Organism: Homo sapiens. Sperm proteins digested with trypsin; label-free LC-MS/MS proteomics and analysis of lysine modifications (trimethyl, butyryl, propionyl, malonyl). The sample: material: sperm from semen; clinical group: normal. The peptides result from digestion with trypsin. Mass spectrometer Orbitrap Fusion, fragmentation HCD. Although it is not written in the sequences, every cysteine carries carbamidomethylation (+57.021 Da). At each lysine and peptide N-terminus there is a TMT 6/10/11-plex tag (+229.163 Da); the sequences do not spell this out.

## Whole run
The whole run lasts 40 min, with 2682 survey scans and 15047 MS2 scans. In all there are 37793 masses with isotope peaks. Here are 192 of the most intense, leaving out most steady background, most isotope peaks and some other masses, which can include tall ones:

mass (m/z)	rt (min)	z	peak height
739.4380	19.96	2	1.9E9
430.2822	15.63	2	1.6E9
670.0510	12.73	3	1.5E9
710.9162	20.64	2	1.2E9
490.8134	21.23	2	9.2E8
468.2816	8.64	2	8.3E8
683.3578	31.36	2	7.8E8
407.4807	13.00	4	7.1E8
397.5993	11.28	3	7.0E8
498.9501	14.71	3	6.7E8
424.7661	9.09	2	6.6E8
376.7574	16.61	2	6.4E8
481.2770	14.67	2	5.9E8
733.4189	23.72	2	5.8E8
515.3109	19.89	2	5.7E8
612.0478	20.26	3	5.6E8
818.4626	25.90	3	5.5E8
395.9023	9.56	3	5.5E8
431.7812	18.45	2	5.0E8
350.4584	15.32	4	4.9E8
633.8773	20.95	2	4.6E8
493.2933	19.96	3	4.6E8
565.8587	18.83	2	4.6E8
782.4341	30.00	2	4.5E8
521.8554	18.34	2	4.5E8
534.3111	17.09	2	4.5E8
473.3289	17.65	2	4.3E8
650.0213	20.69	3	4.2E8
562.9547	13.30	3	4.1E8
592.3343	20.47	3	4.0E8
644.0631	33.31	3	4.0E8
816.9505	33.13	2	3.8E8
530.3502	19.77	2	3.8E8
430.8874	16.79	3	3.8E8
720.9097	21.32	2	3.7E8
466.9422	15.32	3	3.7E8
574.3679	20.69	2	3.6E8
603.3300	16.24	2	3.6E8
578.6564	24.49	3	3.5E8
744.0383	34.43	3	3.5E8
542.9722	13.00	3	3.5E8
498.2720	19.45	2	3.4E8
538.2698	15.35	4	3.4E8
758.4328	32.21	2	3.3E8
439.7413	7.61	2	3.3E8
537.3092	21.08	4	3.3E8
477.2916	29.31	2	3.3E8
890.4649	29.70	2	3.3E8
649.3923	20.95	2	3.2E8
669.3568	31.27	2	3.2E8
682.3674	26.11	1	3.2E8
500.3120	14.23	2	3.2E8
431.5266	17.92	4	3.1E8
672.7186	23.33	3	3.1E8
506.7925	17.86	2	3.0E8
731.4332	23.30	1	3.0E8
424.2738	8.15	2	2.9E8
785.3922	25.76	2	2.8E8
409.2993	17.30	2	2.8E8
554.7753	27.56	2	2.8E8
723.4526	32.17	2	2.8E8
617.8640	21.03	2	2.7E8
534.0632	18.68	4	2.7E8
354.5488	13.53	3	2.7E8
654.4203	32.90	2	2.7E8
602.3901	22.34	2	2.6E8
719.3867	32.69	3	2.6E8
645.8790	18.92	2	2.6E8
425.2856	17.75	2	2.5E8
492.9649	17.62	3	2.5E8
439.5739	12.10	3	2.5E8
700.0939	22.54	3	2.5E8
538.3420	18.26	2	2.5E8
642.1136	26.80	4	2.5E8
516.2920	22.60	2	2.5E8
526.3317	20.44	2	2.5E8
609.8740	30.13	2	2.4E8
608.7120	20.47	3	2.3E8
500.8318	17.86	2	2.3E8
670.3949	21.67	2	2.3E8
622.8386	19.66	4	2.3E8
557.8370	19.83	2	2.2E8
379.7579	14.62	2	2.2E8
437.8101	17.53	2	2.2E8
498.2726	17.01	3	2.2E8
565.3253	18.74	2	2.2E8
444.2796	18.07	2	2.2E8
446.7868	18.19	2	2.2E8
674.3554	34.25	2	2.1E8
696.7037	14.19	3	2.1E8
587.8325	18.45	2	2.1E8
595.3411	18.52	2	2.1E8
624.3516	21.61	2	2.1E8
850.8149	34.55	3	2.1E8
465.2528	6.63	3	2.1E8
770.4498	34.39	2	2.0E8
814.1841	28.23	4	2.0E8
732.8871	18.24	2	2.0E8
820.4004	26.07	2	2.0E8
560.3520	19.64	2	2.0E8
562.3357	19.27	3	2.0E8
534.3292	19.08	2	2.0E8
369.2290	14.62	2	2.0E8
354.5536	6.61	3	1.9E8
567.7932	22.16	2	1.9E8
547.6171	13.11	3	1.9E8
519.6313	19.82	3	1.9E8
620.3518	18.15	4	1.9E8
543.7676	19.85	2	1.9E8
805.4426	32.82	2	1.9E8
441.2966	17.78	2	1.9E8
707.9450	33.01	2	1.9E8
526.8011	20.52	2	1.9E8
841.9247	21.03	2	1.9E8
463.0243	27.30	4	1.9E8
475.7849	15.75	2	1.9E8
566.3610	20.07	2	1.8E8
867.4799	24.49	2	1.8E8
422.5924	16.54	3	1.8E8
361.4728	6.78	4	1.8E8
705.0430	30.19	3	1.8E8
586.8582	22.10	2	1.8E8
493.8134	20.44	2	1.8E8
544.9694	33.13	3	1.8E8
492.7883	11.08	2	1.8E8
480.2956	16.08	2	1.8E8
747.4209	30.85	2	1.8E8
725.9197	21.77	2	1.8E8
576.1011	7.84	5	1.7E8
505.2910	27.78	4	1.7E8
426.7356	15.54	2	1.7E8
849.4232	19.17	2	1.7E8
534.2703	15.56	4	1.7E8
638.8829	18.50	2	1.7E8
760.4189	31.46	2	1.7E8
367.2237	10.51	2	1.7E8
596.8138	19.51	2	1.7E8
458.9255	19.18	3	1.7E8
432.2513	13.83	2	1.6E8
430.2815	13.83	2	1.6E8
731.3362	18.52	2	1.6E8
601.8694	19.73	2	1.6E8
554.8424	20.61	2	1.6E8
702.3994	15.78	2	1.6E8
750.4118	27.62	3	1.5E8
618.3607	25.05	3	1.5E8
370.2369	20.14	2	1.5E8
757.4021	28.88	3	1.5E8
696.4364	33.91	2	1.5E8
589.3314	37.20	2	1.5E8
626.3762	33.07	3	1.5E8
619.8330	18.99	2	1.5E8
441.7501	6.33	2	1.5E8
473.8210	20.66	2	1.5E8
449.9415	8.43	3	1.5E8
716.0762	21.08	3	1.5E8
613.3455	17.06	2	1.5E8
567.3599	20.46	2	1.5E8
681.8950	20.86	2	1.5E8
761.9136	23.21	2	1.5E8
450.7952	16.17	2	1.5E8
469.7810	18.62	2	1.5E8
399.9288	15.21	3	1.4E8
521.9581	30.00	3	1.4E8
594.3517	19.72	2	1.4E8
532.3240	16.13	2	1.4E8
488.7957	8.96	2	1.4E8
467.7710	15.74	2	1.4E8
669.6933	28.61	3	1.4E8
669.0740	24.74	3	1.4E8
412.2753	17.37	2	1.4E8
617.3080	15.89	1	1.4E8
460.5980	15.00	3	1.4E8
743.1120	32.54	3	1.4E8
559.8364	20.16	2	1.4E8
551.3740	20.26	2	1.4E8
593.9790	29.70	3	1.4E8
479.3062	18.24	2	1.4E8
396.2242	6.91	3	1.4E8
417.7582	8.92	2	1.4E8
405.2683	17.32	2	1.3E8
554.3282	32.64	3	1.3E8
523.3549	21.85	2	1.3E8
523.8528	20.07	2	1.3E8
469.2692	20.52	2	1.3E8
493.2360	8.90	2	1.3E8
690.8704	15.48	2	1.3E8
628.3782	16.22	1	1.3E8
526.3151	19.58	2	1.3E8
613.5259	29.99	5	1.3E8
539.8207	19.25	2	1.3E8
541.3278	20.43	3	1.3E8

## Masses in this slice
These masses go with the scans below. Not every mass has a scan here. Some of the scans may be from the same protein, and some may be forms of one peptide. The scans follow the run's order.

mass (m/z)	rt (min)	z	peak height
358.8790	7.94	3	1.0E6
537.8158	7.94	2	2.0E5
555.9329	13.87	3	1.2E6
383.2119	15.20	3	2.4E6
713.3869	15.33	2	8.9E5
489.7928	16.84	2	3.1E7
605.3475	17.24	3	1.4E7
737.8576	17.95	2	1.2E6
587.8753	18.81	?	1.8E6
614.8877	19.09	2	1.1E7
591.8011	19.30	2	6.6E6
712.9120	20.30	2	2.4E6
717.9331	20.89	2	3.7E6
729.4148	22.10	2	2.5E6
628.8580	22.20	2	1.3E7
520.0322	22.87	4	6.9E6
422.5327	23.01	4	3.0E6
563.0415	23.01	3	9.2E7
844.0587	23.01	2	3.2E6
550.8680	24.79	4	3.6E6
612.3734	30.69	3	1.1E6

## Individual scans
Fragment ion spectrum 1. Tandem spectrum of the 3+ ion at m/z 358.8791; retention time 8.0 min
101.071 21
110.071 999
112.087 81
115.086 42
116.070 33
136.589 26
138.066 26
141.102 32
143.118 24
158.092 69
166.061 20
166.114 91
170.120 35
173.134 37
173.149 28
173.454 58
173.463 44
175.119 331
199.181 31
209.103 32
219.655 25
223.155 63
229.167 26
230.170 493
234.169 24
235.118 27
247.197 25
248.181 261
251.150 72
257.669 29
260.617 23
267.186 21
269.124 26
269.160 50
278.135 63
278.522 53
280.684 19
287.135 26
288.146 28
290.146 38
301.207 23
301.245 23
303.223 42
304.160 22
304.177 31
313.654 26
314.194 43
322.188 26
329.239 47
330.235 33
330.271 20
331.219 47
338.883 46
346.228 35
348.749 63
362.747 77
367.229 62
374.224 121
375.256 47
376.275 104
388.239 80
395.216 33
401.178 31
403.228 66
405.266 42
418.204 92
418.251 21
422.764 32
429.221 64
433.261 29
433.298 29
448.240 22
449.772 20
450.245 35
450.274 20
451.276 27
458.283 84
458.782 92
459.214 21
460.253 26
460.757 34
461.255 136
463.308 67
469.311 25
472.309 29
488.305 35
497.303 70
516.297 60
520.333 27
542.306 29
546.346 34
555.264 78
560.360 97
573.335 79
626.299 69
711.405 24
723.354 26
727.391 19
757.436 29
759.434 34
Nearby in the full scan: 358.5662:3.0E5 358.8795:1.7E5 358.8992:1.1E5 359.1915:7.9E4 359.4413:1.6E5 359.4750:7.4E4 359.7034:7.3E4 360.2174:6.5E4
Shortlist:
1. TGQIDRR [0.90]
From: Intraflagellar transport protein 140 homolog (IFT140, Q96RY7)
Fragment assignments:
230.170  whole tag
175.119  y1
166.114  y2++
112.087  imm(R-NH3)
388.239  b2
158.092  y1-NH3
429.221  y3-NH3
516.297  b3
331.219  b1
314.194  y2-NH3
303.223  a1
488.305  a3
542.306  y4-NH3
101.071  imm(Q)

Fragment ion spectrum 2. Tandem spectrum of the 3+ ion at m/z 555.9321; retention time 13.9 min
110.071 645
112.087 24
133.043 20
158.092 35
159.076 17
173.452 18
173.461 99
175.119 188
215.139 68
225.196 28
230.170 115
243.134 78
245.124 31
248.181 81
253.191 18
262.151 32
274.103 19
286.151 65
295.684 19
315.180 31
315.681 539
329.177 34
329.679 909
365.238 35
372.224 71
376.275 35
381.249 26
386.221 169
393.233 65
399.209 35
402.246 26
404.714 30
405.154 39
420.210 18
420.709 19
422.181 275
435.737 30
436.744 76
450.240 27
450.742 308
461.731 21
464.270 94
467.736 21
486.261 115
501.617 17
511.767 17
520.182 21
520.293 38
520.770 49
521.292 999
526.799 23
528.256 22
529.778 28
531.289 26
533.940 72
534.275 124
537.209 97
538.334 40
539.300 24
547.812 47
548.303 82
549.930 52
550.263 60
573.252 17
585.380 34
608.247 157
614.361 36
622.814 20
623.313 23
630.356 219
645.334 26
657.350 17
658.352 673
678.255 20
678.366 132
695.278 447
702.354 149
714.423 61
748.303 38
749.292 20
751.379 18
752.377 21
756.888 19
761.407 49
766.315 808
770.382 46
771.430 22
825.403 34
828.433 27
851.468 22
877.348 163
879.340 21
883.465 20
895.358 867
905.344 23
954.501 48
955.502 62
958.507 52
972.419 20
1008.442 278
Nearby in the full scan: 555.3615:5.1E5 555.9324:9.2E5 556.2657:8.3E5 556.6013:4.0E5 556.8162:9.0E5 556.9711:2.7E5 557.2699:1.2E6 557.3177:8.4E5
Shortlist:
1. YAGHLEASADCSR [0.99]
From: Intraflagellar transport protein 140 homolog (IFT140, Q96RY7)
Fragment assignments:
521.292  b3
329.679  b4++
895.358  y8
766.315  y7
658.352  b4
110.071  imm(H)
695.278  y6
450.742  b6++
1008.442  y9
422.181  y3
630.356  a4
175.119  y1
386.221  b5++
877.348  y8-H2O
608.247  y5
230.170  whole tag
486.261  b7++
537.209  y4
464.270  b2
243.134  internal LE
215.139  internal LE-CO
393.233  b1
550.263  parent-NH3+++
549.930  parent-H2O+++
520.770  b8-H2O++
405.154  y3-NH3
748.303  y7-H2O
158.092  y1-NH3
365.238  a1
262.151  y2
245.124  y2-NH3
529.778  b8++
112.087  imm(R-NH3)
623.313  b10++ M+1
771.430  b5
520.182  y4-NH3
678.255  y6-NH3
133.043  imm(C(cam))
749.292  y7-NH3
622.814  b10++
274.103  internal SAD
573.252  y10++
159.076  internal AS

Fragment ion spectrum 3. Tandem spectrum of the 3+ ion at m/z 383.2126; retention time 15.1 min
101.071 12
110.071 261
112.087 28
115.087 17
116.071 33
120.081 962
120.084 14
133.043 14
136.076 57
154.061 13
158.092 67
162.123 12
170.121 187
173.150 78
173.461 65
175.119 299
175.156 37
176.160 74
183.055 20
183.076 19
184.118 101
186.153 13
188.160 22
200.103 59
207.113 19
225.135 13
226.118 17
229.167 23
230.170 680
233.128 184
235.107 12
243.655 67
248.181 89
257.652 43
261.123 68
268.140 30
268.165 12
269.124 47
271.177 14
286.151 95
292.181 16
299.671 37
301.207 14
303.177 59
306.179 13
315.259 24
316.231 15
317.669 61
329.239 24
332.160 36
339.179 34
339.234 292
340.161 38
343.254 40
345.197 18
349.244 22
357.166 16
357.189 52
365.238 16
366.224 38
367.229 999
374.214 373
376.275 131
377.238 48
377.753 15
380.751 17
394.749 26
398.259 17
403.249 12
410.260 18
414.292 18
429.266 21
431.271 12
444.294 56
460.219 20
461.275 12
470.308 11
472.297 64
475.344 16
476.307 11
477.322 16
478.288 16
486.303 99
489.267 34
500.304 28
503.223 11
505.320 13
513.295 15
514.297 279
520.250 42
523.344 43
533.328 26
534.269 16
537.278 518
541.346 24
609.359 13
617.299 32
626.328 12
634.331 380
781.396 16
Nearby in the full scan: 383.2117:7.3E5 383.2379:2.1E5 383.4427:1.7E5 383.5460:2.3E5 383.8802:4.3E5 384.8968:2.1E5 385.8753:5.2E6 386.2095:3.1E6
Shortlist:
1. HFPYAQR [0.99]
From: Nucleotide exchange factor SIL1 (SIL1, Q9H173)
Fragment assignments:
367.229  b1
120.081  imm(F)
230.170  whole tag
537.278  y4
634.331  y5
374.214  y3
175.119  y1
339.234  a1
514.297  b2
110.071  imm(H)
233.128  internal PY-CO
184.118  b1++
486.303  a2
286.151  y2-NH3
261.123  internal PY
158.092  y1-NH3
317.669  y5++
303.177  y2
200.103  internal AQ
136.076  imm(Y)
357.189  y3-NH3
257.652  b2++
520.250  y4-NH3
332.160  internal PYA
617.299  y5-NH3
112.087  imm(R-NH3)
460.219  internal PYAQ
207.113  internal YA-CO
781.396  y6
306.179  b3++
101.071  imm(Q)
235.107  internal YA

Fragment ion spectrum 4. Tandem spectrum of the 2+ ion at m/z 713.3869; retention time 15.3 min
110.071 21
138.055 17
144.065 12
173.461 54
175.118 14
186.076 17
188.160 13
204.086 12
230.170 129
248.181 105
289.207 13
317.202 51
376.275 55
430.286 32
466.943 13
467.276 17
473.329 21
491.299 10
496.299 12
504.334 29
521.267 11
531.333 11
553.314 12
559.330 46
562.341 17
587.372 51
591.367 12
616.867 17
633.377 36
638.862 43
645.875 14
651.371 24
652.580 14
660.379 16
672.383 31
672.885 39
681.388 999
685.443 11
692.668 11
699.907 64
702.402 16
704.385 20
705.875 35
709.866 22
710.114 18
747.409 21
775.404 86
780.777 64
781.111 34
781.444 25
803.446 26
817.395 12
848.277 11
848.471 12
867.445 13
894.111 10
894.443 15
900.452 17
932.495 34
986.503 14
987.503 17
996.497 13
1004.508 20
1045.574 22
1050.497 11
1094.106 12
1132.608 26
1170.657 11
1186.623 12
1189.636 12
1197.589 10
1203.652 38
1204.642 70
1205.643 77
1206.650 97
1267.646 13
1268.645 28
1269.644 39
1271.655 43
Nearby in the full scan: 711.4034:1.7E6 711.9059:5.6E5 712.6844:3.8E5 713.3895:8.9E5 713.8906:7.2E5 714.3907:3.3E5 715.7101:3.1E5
Shortlist:
1. SLETDM[Oxidation]QK [0.90]
From: Fibrous sheath-interacting protein 2 (FSIP2, Q5CZC0)
Fragment assignments:
681.388  parent-CH4SO++
230.170  whole tag
775.404  b5
376.275  y1
317.202  b1
587.372  y3-CH4SO
559.330  b3
932.495  y6-CH4SO
430.286  b2
504.334  y2
803.446  y5-CH4SO
651.371  y3
1045.574  y7-CH4SO
747.409  a5
704.385  parent-H2O++
987.503  b7-CH4SO M+1
702.402  y4-CH4SO
660.379  b4
986.503  b7-CH4SO
867.445  y5
996.497  y6
289.207  a1
531.333  a3
1050.497  b7

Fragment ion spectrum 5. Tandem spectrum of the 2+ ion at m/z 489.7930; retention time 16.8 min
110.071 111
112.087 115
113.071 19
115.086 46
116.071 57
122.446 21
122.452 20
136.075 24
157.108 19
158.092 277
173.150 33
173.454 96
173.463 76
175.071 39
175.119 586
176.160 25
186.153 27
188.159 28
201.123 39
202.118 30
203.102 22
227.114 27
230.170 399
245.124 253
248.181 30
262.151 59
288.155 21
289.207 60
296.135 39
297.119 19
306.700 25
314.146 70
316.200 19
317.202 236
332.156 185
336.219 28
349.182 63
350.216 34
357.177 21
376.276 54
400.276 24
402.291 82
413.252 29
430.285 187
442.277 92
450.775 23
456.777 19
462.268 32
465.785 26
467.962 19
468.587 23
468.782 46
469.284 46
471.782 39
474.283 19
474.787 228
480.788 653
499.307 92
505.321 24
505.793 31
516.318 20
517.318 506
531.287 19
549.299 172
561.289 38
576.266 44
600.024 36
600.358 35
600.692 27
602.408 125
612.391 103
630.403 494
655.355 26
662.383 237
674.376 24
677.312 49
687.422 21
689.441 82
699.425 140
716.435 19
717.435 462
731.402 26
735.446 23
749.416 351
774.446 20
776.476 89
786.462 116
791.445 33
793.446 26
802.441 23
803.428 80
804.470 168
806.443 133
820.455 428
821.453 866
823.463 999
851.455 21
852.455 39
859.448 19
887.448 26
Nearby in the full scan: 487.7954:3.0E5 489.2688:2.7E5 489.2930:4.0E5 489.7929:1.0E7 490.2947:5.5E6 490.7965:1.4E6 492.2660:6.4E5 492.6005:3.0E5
Shortlist:
1. SISLSSR [0.99]
From: Fibrous sheath-interacting protein 2 (FSIP2, Q5CZC0)
Fragment assignments:
480.788  parent-H2O++
175.119  y1
517.318  b3
630.403  b4
717.435  b5
230.170  whole tag
158.092  y1-NH3
245.124  y2-NH3
662.383  y6
317.202  b1
430.285  b2
332.156  y3-NH3
549.299  y5
804.470  b6
699.425  b5-H2O
602.408  a4
786.462  b6-H2O
112.087  imm(R-NH3)
612.391  b4-H2O
499.307  b3-H2O
776.476  a6
402.291  a2
689.441  a5
349.182  y3
289.207  a1
262.151  y2
175.071  internal SS
201.123  internal IS
462.268  y4
288.155  internal SLS
157.108  y1-H2O
531.287  y5-H2O

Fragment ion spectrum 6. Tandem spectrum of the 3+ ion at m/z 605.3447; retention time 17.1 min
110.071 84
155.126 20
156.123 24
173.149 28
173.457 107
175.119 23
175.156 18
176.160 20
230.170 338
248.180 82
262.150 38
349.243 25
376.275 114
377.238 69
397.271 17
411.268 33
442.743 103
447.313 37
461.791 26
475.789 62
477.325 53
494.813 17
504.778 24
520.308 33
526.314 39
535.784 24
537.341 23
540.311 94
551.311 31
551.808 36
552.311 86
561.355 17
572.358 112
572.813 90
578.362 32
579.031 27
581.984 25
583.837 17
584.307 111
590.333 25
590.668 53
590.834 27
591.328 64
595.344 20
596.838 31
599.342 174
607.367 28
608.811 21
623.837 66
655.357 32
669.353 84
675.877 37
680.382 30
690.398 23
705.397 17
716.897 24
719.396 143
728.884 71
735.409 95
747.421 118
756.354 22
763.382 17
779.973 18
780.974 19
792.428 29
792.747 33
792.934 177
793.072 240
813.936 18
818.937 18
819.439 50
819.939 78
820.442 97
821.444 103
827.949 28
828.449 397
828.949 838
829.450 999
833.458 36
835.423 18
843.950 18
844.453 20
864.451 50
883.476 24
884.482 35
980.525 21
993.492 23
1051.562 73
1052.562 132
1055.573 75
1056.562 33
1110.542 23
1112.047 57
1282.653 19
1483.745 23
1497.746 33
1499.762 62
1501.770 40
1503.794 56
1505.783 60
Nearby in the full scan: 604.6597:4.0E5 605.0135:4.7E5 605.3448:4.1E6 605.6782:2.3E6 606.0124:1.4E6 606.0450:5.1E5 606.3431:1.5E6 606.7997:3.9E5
Shortlist:
1. FSKEEEETK [0.90]
From: Fibrous sheath-interacting protein 2 (FSIP2, Q5CZC0)
Fragment assignments:
230.170  whole tag
599.342  parent-H2O+++
719.396  y8++
376.275  y1
735.409  y4
540.311  b5++
669.353  b7++
377.238  b1
475.789  b4++
477.325  y2
864.451  y5
675.877  y7++
411.268  b3++
349.243  a1
993.492  y6

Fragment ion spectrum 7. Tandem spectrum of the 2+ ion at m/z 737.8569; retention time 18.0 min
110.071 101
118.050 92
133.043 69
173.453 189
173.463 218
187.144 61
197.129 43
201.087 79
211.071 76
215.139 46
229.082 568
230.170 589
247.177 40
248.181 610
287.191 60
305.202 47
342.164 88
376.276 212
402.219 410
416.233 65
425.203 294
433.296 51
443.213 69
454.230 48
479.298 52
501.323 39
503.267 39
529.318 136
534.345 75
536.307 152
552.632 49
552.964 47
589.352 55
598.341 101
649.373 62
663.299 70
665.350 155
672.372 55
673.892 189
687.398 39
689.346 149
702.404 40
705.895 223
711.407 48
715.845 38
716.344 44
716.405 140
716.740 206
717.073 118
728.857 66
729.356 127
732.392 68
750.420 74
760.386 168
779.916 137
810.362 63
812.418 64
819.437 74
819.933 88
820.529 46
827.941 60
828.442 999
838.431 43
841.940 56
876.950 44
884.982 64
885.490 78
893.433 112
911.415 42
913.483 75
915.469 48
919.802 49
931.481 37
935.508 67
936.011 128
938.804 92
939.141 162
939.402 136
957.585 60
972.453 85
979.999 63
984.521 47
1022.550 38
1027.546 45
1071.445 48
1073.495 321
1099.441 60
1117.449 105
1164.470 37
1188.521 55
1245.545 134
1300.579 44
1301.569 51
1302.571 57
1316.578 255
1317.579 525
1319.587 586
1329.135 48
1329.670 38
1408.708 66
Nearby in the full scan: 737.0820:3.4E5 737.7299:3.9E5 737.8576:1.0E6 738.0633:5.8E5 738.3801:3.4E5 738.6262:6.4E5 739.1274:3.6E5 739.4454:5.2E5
Shortlist:
1. GN[Deamidated]TCFECK [0.99]
From: Fibrous sheath-interacting protein 2 (FSIP2, Q5CZC0)
Fragment assignments:
230.170  whole tag
402.219  b2
1073.495  y6
376.276  y1
665.350  y3
536.307  y2
939.402  b6
972.453  y5
663.299  b4
133.043  imm(C(cam))
728.857  parent-H2O++
812.418  y4
810.362  b5
1099.441  b7
287.191  b1
1188.521  y7
1071.445  a7
911.415  a6
503.267  b3

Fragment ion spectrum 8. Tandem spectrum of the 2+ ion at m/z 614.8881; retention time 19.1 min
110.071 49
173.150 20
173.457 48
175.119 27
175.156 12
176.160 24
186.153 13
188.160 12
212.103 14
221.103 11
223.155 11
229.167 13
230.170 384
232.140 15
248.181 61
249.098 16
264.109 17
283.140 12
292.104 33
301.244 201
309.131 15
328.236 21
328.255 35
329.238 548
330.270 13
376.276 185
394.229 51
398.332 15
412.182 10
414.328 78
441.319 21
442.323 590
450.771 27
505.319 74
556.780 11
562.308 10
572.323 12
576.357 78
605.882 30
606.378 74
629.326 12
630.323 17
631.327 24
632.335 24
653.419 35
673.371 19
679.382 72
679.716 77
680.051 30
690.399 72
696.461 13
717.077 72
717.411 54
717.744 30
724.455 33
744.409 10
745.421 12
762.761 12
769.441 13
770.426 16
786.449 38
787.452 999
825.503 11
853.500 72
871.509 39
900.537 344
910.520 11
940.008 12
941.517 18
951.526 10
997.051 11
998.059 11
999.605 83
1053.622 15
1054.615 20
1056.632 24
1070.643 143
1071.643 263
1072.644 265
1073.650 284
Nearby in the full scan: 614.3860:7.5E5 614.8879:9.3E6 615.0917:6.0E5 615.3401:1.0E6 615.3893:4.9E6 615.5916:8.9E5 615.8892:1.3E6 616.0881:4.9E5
Shortlist:
1. VLPNAEK [0.99]
From: Fibrous sheath-interacting protein 2 (FSIP2, Q5CZC0)
Fragment assignments:
787.452  y5
442.323  b2
329.238  b1
230.170  whole tag
900.537  y6
301.244  a1
376.276  y1
414.328  a2
576.357  y3
606.378  parent-NH3++
505.319  y2
853.500  b6
690.399  y4
394.229  y5++
653.419  b4
724.455  b5
605.882  parent-H2O++
450.771  y6++
673.371  y4-NH3
770.426  y5-NH3
212.103  internal PN
696.461  a5
769.441  y5-H2O
283.140  internal PNA
825.503  a6
412.182  internal PNAE

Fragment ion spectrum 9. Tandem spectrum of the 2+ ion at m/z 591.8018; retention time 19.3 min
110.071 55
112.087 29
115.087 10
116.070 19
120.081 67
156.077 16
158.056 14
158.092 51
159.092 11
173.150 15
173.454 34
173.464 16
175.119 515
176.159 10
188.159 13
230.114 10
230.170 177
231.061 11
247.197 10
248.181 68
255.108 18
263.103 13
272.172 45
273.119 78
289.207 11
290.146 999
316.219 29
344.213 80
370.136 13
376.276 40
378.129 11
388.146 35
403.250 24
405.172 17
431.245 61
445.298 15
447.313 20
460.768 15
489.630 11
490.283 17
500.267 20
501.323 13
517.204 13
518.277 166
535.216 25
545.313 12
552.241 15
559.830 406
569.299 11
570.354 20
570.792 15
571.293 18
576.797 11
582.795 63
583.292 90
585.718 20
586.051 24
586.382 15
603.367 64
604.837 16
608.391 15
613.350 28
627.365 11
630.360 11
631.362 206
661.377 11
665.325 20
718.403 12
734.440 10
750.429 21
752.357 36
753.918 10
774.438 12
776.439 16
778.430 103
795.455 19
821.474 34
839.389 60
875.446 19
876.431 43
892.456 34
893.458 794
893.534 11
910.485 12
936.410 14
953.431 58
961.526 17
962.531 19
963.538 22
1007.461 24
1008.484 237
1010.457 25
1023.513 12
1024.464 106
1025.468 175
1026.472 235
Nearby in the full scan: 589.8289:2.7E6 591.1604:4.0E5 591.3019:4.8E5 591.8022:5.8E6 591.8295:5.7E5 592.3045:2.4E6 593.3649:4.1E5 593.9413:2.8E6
Shortlist:
1. NSSIFDDR [0.99]
From: Fibrous sheath-interacting protein 2 (FSIP2, Q5CZC0)
Fragment assignments:
290.146  y2
893.458  b6
175.119  y1
1008.484  b7
631.362  b4
230.170  whole tag
518.277  b3
778.430  b5
583.292  parent-NH3++
344.213  b1
273.119  y2-NH3
120.081  imm(F)
603.367  a4
582.795  parent-H2O++
431.245  b2
839.389  y7
158.092  y1-NH3
876.431  b6-NH3
752.357  y6
388.146  y3-NH3
316.219  a1
112.087  imm(R-NH3)
613.350  b4-H2O
535.216  y4-NH3
403.250  a2
665.325  y5
500.267  b3-H2O
875.446  b6-H2O
405.172  y3
490.283  a3
552.241  y4
263.103  internal FD
231.061  internal DD
378.129  internal FDD

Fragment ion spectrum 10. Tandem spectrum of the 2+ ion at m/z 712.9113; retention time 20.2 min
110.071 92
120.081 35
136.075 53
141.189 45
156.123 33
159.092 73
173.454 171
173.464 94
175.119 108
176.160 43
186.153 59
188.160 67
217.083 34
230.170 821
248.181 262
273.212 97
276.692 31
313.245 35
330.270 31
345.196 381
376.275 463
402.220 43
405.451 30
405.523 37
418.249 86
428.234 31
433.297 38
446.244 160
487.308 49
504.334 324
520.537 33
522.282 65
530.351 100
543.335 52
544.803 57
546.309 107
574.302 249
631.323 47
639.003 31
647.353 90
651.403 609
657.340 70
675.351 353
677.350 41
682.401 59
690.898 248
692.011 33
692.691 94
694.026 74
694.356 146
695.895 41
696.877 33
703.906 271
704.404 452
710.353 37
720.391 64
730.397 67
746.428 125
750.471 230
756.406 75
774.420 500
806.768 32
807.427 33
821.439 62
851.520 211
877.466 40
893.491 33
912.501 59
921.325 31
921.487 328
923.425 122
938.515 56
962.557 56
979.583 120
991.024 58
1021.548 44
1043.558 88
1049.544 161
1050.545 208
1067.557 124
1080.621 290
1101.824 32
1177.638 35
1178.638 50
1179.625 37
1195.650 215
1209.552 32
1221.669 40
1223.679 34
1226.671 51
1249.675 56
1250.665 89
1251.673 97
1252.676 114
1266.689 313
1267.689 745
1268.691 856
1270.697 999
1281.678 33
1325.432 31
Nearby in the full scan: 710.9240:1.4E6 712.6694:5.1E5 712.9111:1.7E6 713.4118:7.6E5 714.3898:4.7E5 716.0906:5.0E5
Shortlist:
1. DTQTVFQK [0.99]
From: IQ motif and ubiquitin-like domain-containing protein (IQUB, Q8NA54)
Fragment assignments:
230.170  whole tag
651.403  y3
774.420  b5
376.275  y1
704.404  parent-H2O++ M+1
345.196  b1
675.351  b4
921.487  b6
504.334  y2
1080.621  y7
703.906  parent-H2O++
574.302  b3
750.471  y4
851.520  y5
1050.545  b7 M+1
1049.544  b7
446.244  b2
746.428  a5
979.583  y6
546.309  a3
647.353  a4
418.249  a2
756.406  b5-H2O
657.340  b4-H2O
962.557  y6-NH3
487.308  y2-NH3
1021.548  a7
120.081  imm(F)
893.491  a6
428.234  b2-H2O

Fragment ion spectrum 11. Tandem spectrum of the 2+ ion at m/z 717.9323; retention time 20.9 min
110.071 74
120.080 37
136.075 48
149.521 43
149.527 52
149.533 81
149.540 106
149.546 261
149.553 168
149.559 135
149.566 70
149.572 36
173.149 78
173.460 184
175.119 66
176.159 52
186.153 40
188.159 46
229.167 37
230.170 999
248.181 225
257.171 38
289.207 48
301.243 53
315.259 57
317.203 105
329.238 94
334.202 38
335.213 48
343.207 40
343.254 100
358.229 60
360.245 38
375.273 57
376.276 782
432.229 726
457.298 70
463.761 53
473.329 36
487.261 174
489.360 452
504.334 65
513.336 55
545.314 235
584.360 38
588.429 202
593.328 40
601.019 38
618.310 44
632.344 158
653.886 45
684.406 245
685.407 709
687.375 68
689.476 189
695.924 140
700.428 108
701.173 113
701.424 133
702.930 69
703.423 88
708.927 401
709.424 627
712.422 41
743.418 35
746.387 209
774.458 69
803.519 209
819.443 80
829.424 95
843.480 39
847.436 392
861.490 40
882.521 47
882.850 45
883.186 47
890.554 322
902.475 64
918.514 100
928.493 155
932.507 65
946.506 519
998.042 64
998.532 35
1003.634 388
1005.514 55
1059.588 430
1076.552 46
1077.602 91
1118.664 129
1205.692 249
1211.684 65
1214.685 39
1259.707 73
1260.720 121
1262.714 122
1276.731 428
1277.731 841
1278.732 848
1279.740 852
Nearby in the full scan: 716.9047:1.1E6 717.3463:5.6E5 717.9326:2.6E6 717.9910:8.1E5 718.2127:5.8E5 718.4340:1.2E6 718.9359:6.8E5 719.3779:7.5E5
Shortlist:
1. SDLSNTVIK [0.99]
From: Fibrous sheath-interacting protein 2 (FSIP2, Q5CZC0)
Fragment assignments:
230.170  whole tag
376.276  y1
432.229  b2
709.424  parent-NH3++
946.506  b7
489.360  y2
1059.588  b8
708.927  parent-H2O++
847.436  b6
1003.634  y7
890.554  y6
545.314  b3
746.387  b5
803.519  y5
588.429  y3
689.476  y4
632.344  b4
928.493  b7-H2O
1118.664  y8
317.203  b1
918.514  a7
829.424  b6-H2O
819.443  a6
289.207  a1

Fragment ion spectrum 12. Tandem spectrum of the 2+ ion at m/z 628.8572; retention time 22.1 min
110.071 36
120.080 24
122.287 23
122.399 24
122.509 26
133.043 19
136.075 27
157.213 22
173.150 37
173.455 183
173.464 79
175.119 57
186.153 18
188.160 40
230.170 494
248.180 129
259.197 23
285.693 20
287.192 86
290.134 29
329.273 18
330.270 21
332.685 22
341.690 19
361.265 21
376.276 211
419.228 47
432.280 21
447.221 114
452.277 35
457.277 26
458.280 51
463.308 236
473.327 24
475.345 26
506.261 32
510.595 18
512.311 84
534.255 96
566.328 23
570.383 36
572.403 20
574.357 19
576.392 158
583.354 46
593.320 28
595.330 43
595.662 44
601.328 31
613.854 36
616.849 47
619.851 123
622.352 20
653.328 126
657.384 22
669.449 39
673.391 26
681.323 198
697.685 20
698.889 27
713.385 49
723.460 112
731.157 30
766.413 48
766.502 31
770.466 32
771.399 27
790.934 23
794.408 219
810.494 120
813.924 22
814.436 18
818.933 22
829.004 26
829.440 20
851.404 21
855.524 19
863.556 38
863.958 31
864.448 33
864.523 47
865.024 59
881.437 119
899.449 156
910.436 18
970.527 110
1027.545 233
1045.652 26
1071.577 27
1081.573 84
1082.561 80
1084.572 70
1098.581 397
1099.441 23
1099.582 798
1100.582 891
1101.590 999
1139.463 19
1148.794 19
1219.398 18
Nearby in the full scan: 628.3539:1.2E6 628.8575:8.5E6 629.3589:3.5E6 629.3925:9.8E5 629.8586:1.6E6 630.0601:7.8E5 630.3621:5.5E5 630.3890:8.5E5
Shortlist:
1. GCSFLSK [0.99]
From: Fibrous sheath-interacting protein 2 (FSIP2, Q5CZC0) (or a close relative)
Fragment assignments:
230.170  whole tag
463.308  y2
794.408  b5
376.276  y1
681.323  b4
576.392  y3
653.328  a4
619.851  parent-H2O++
810.494  y5
881.437  b6
447.221  b2
723.460  y4
970.527  y6
534.255  b3
287.192  b1
766.413  a5
419.228  a2
506.261  a3
120.080  imm(F)
259.197  a1
133.043  imm(C(cam))
Probably mixed in: GALEGLPRPPPPVK (3+), giving y2 475.345, y4 669.449, y5 766.502, b6 770.466, y6 863.556

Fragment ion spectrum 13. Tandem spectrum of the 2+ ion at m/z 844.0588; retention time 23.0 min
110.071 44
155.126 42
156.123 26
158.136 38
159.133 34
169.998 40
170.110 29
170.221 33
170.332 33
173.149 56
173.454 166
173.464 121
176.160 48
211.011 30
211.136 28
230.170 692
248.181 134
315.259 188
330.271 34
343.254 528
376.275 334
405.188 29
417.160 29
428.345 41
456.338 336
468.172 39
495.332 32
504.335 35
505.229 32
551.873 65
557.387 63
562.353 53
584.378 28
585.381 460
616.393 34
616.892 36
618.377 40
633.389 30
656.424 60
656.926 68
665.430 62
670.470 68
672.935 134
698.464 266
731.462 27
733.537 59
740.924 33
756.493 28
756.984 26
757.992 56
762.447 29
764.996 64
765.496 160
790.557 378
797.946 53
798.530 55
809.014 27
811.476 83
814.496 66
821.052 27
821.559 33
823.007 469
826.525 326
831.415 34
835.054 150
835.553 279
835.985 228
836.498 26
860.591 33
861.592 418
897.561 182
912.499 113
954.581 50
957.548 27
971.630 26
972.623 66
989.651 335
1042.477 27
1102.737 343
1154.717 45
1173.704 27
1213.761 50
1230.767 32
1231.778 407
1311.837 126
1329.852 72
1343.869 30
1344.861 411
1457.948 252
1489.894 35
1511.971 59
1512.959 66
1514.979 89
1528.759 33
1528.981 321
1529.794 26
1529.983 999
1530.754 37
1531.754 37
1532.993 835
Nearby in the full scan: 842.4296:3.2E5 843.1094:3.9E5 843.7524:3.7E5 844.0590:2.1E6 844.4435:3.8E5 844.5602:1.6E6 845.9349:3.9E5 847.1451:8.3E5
Shortlist:
1. LIELQAGKK [0.99]
From: Glucosidase 2 subunit beta (PRKCSH, P14314)
Fragment assignments:
230.170  whole tag
343.254  b1
585.381  b3
861.592  y4
1344.861  y8
1231.778  y7
790.557  y3
1102.737  y6
456.338  b2
989.651  y5
376.275  y1
826.525  b5
835.553  parent-NH3++
698.464  b4
315.259  a1
897.561  b6
835.054  parent-H2O++
672.935  y8++
1311.837  b8
670.470  a4
656.926  b8++ M+1
972.623  y5-NH3
551.873  y6++
557.387  a3
656.424  b8++
733.537  y2
798.530  a5
1213.761  y7-H2O
954.581  b7
428.345  a2
616.892  y7++ M+1
616.393  y7++
495.332  y5++

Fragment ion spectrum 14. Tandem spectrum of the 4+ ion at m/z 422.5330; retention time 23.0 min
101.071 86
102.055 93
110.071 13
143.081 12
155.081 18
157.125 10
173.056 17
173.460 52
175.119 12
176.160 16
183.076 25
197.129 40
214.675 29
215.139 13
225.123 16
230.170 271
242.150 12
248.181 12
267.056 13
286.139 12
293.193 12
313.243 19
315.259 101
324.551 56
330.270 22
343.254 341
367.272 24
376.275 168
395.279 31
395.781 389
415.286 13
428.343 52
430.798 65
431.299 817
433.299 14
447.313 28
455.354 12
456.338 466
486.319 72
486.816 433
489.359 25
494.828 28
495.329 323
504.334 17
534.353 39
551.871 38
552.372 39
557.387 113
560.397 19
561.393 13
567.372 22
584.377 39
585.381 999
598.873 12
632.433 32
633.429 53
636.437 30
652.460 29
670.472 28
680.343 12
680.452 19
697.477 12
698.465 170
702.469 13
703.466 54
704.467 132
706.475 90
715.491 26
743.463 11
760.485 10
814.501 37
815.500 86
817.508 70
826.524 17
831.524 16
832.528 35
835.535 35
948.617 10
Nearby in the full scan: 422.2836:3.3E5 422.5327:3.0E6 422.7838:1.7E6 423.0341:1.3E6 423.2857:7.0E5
Same neutral mass as scan 13, in a different charge state and at about the same time. The peaks in common include scan 13's b1, b2, b3, b4, b5, y1, y5++ and y6++.
Shortlist:
1. LIELQAGKK [0.99]
From: Glucosidase 2 subunit beta (PRKCSH, P14314)
Fragment assignments:
585.381  b3
431.299  y4++
456.338  b2
486.816  y5-NH3++
395.781  y3++
343.254  b1
495.329  y5++
230.170  whole tag
698.465  b4
376.275  y1
557.387  a3
315.259  a1
102.055  imm(E)
101.071  imm(Q)
428.343  a2
552.372  y6++ M+1
551.871  y6++
670.472  a4
367.272  y2++
567.372  b3-H2O
680.452  b4-H2O
826.524  b5
415.286  internal GK
242.150  internal LQ

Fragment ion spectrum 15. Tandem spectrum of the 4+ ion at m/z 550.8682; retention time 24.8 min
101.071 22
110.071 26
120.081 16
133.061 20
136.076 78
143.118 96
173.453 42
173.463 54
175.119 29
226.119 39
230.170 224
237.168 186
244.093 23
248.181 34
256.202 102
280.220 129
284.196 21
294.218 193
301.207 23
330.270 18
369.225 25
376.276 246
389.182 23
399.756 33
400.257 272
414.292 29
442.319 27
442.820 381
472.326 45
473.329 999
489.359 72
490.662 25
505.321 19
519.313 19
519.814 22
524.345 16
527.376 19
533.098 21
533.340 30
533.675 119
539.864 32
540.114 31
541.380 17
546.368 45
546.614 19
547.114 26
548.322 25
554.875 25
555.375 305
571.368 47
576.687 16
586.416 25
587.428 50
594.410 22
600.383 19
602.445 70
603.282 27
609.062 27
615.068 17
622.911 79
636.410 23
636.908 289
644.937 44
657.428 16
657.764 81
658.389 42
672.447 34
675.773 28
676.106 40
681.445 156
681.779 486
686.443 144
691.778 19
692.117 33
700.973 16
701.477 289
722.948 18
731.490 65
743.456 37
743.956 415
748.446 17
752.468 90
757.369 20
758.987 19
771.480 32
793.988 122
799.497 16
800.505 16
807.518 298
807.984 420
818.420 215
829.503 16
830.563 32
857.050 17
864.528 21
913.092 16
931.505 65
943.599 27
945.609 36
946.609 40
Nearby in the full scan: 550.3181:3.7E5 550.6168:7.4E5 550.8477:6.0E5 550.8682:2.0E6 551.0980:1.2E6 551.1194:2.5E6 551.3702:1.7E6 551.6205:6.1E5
Shortlist:
1. KPDITKVELLK [0.99]
From: Fibrous sheath-interacting protein 2 (FSIP2, Q5CZC0)
Fragment assignments:
807.518  y10++
701.477  y8++
400.257  b3++
376.276  y1
230.170  whole tag
294.218  b1++
533.675  b8+++
489.359  y2
602.445  y3
731.490  y4
587.428  b1
571.368  b9+++
546.368  parent-H2O++++
644.937  y7++
830.563  y5
609.062  b10+++
490.662  b7+++
594.410  y6++
758.987  y9++
546.614  parent-NH3++++
913.092  b10++

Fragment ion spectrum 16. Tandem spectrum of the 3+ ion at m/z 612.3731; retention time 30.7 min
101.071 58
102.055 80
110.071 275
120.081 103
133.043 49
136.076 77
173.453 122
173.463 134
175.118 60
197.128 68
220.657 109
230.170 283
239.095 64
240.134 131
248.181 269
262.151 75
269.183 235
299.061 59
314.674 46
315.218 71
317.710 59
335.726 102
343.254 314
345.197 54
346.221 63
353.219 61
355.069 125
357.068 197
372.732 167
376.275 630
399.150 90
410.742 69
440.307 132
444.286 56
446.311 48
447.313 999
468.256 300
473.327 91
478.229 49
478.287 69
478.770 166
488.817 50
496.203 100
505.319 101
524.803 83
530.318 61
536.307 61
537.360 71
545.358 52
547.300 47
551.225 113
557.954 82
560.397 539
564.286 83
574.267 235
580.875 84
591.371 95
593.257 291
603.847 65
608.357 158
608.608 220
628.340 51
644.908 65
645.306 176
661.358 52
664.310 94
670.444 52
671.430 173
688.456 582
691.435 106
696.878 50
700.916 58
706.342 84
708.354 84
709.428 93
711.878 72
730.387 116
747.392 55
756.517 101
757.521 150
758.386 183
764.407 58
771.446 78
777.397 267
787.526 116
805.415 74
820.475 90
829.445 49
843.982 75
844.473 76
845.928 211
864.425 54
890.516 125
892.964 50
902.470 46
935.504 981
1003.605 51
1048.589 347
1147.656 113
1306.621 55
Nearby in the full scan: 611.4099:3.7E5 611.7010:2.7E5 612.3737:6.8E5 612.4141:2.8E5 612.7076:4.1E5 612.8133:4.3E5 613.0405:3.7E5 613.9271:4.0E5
Shortlist:
1. LPPPGEDLVQLAK [0.99]
From: Intraflagellar transport protein 140 homolog (IFT140, Q96RY7)
Fragment assignments:
447.313  y2
935.504  b7
376.275  y1
688.456  y4
560.397  y3
1048.589  b8
343.254  b1
593.257  internal PPPGED
230.170  whole tag
671.430  y4-NH3
440.307  b2
787.526  y5
1147.656  b9
691.435  b5
496.203  internal PPGED
399.150  internal PGED
820.475  b6
102.055  imm(E)
537.360  b3
101.071  imm(Q)
670.444  y4-H2O
478.229  internal PPPGE

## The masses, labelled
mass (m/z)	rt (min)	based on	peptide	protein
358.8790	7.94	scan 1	TGQIDRR	IFT140
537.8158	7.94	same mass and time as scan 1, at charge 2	TGQIDRR	IFT140
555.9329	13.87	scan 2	YAGHLEASADCSR	IFT140
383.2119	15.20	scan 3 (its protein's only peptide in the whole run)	HFPYAQR	SIL1 (rests on one peptide)
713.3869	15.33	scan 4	SLETDM[Oxidation]QK	FSIP2
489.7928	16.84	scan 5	SISLSSR	FSIP2
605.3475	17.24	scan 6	FSKEEEETK	FSIP2
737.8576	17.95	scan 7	GN[Deamidated]TCFECK	FSIP2
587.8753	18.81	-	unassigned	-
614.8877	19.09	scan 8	VLPNAEK	FSIP2
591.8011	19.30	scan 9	NSSIFDDR	FSIP2
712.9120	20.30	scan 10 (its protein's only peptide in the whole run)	DTQTVFQK	IQUB (rests on one peptide)
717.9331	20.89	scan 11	SDLSNTVIK	FSIP2
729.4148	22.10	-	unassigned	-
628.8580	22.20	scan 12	GCSFLSK	FSIP2 (or a close relative)
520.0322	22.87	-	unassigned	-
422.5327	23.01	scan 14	LIELQAGKK	PRKCSH
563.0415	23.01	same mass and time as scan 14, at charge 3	LIELQAGKK	PRKCSH
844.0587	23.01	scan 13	LIELQAGKK	PRKCSH
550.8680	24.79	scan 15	KPDITKVELLK	FSIP2
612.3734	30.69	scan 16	LPPPGEDLVQLAK	IFT140

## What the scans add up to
- Scans 1, 2 and 16: 3 peptides of Intraflagellar transport protein 140 homolog (IFT140, Q96RY7). These scans cover residues 159-171, 616-622 and 907-919 of its 1462 residues.
- Scans 4, 5, 6, 7, 8, 9, 11, 12 and 15: 9 peptides of Fibrous sheath-interacting protein 2 (FSIP2, Q5CZC0). These scans cover residues 406-413, 1039-1046, 1375-1381, 4524-4532, 4820-4828, 5216-5222, 5330-5336, 6204-6211 and 6621-6631 of its 6907 residues. 1 of the peptides could also come from a close relative.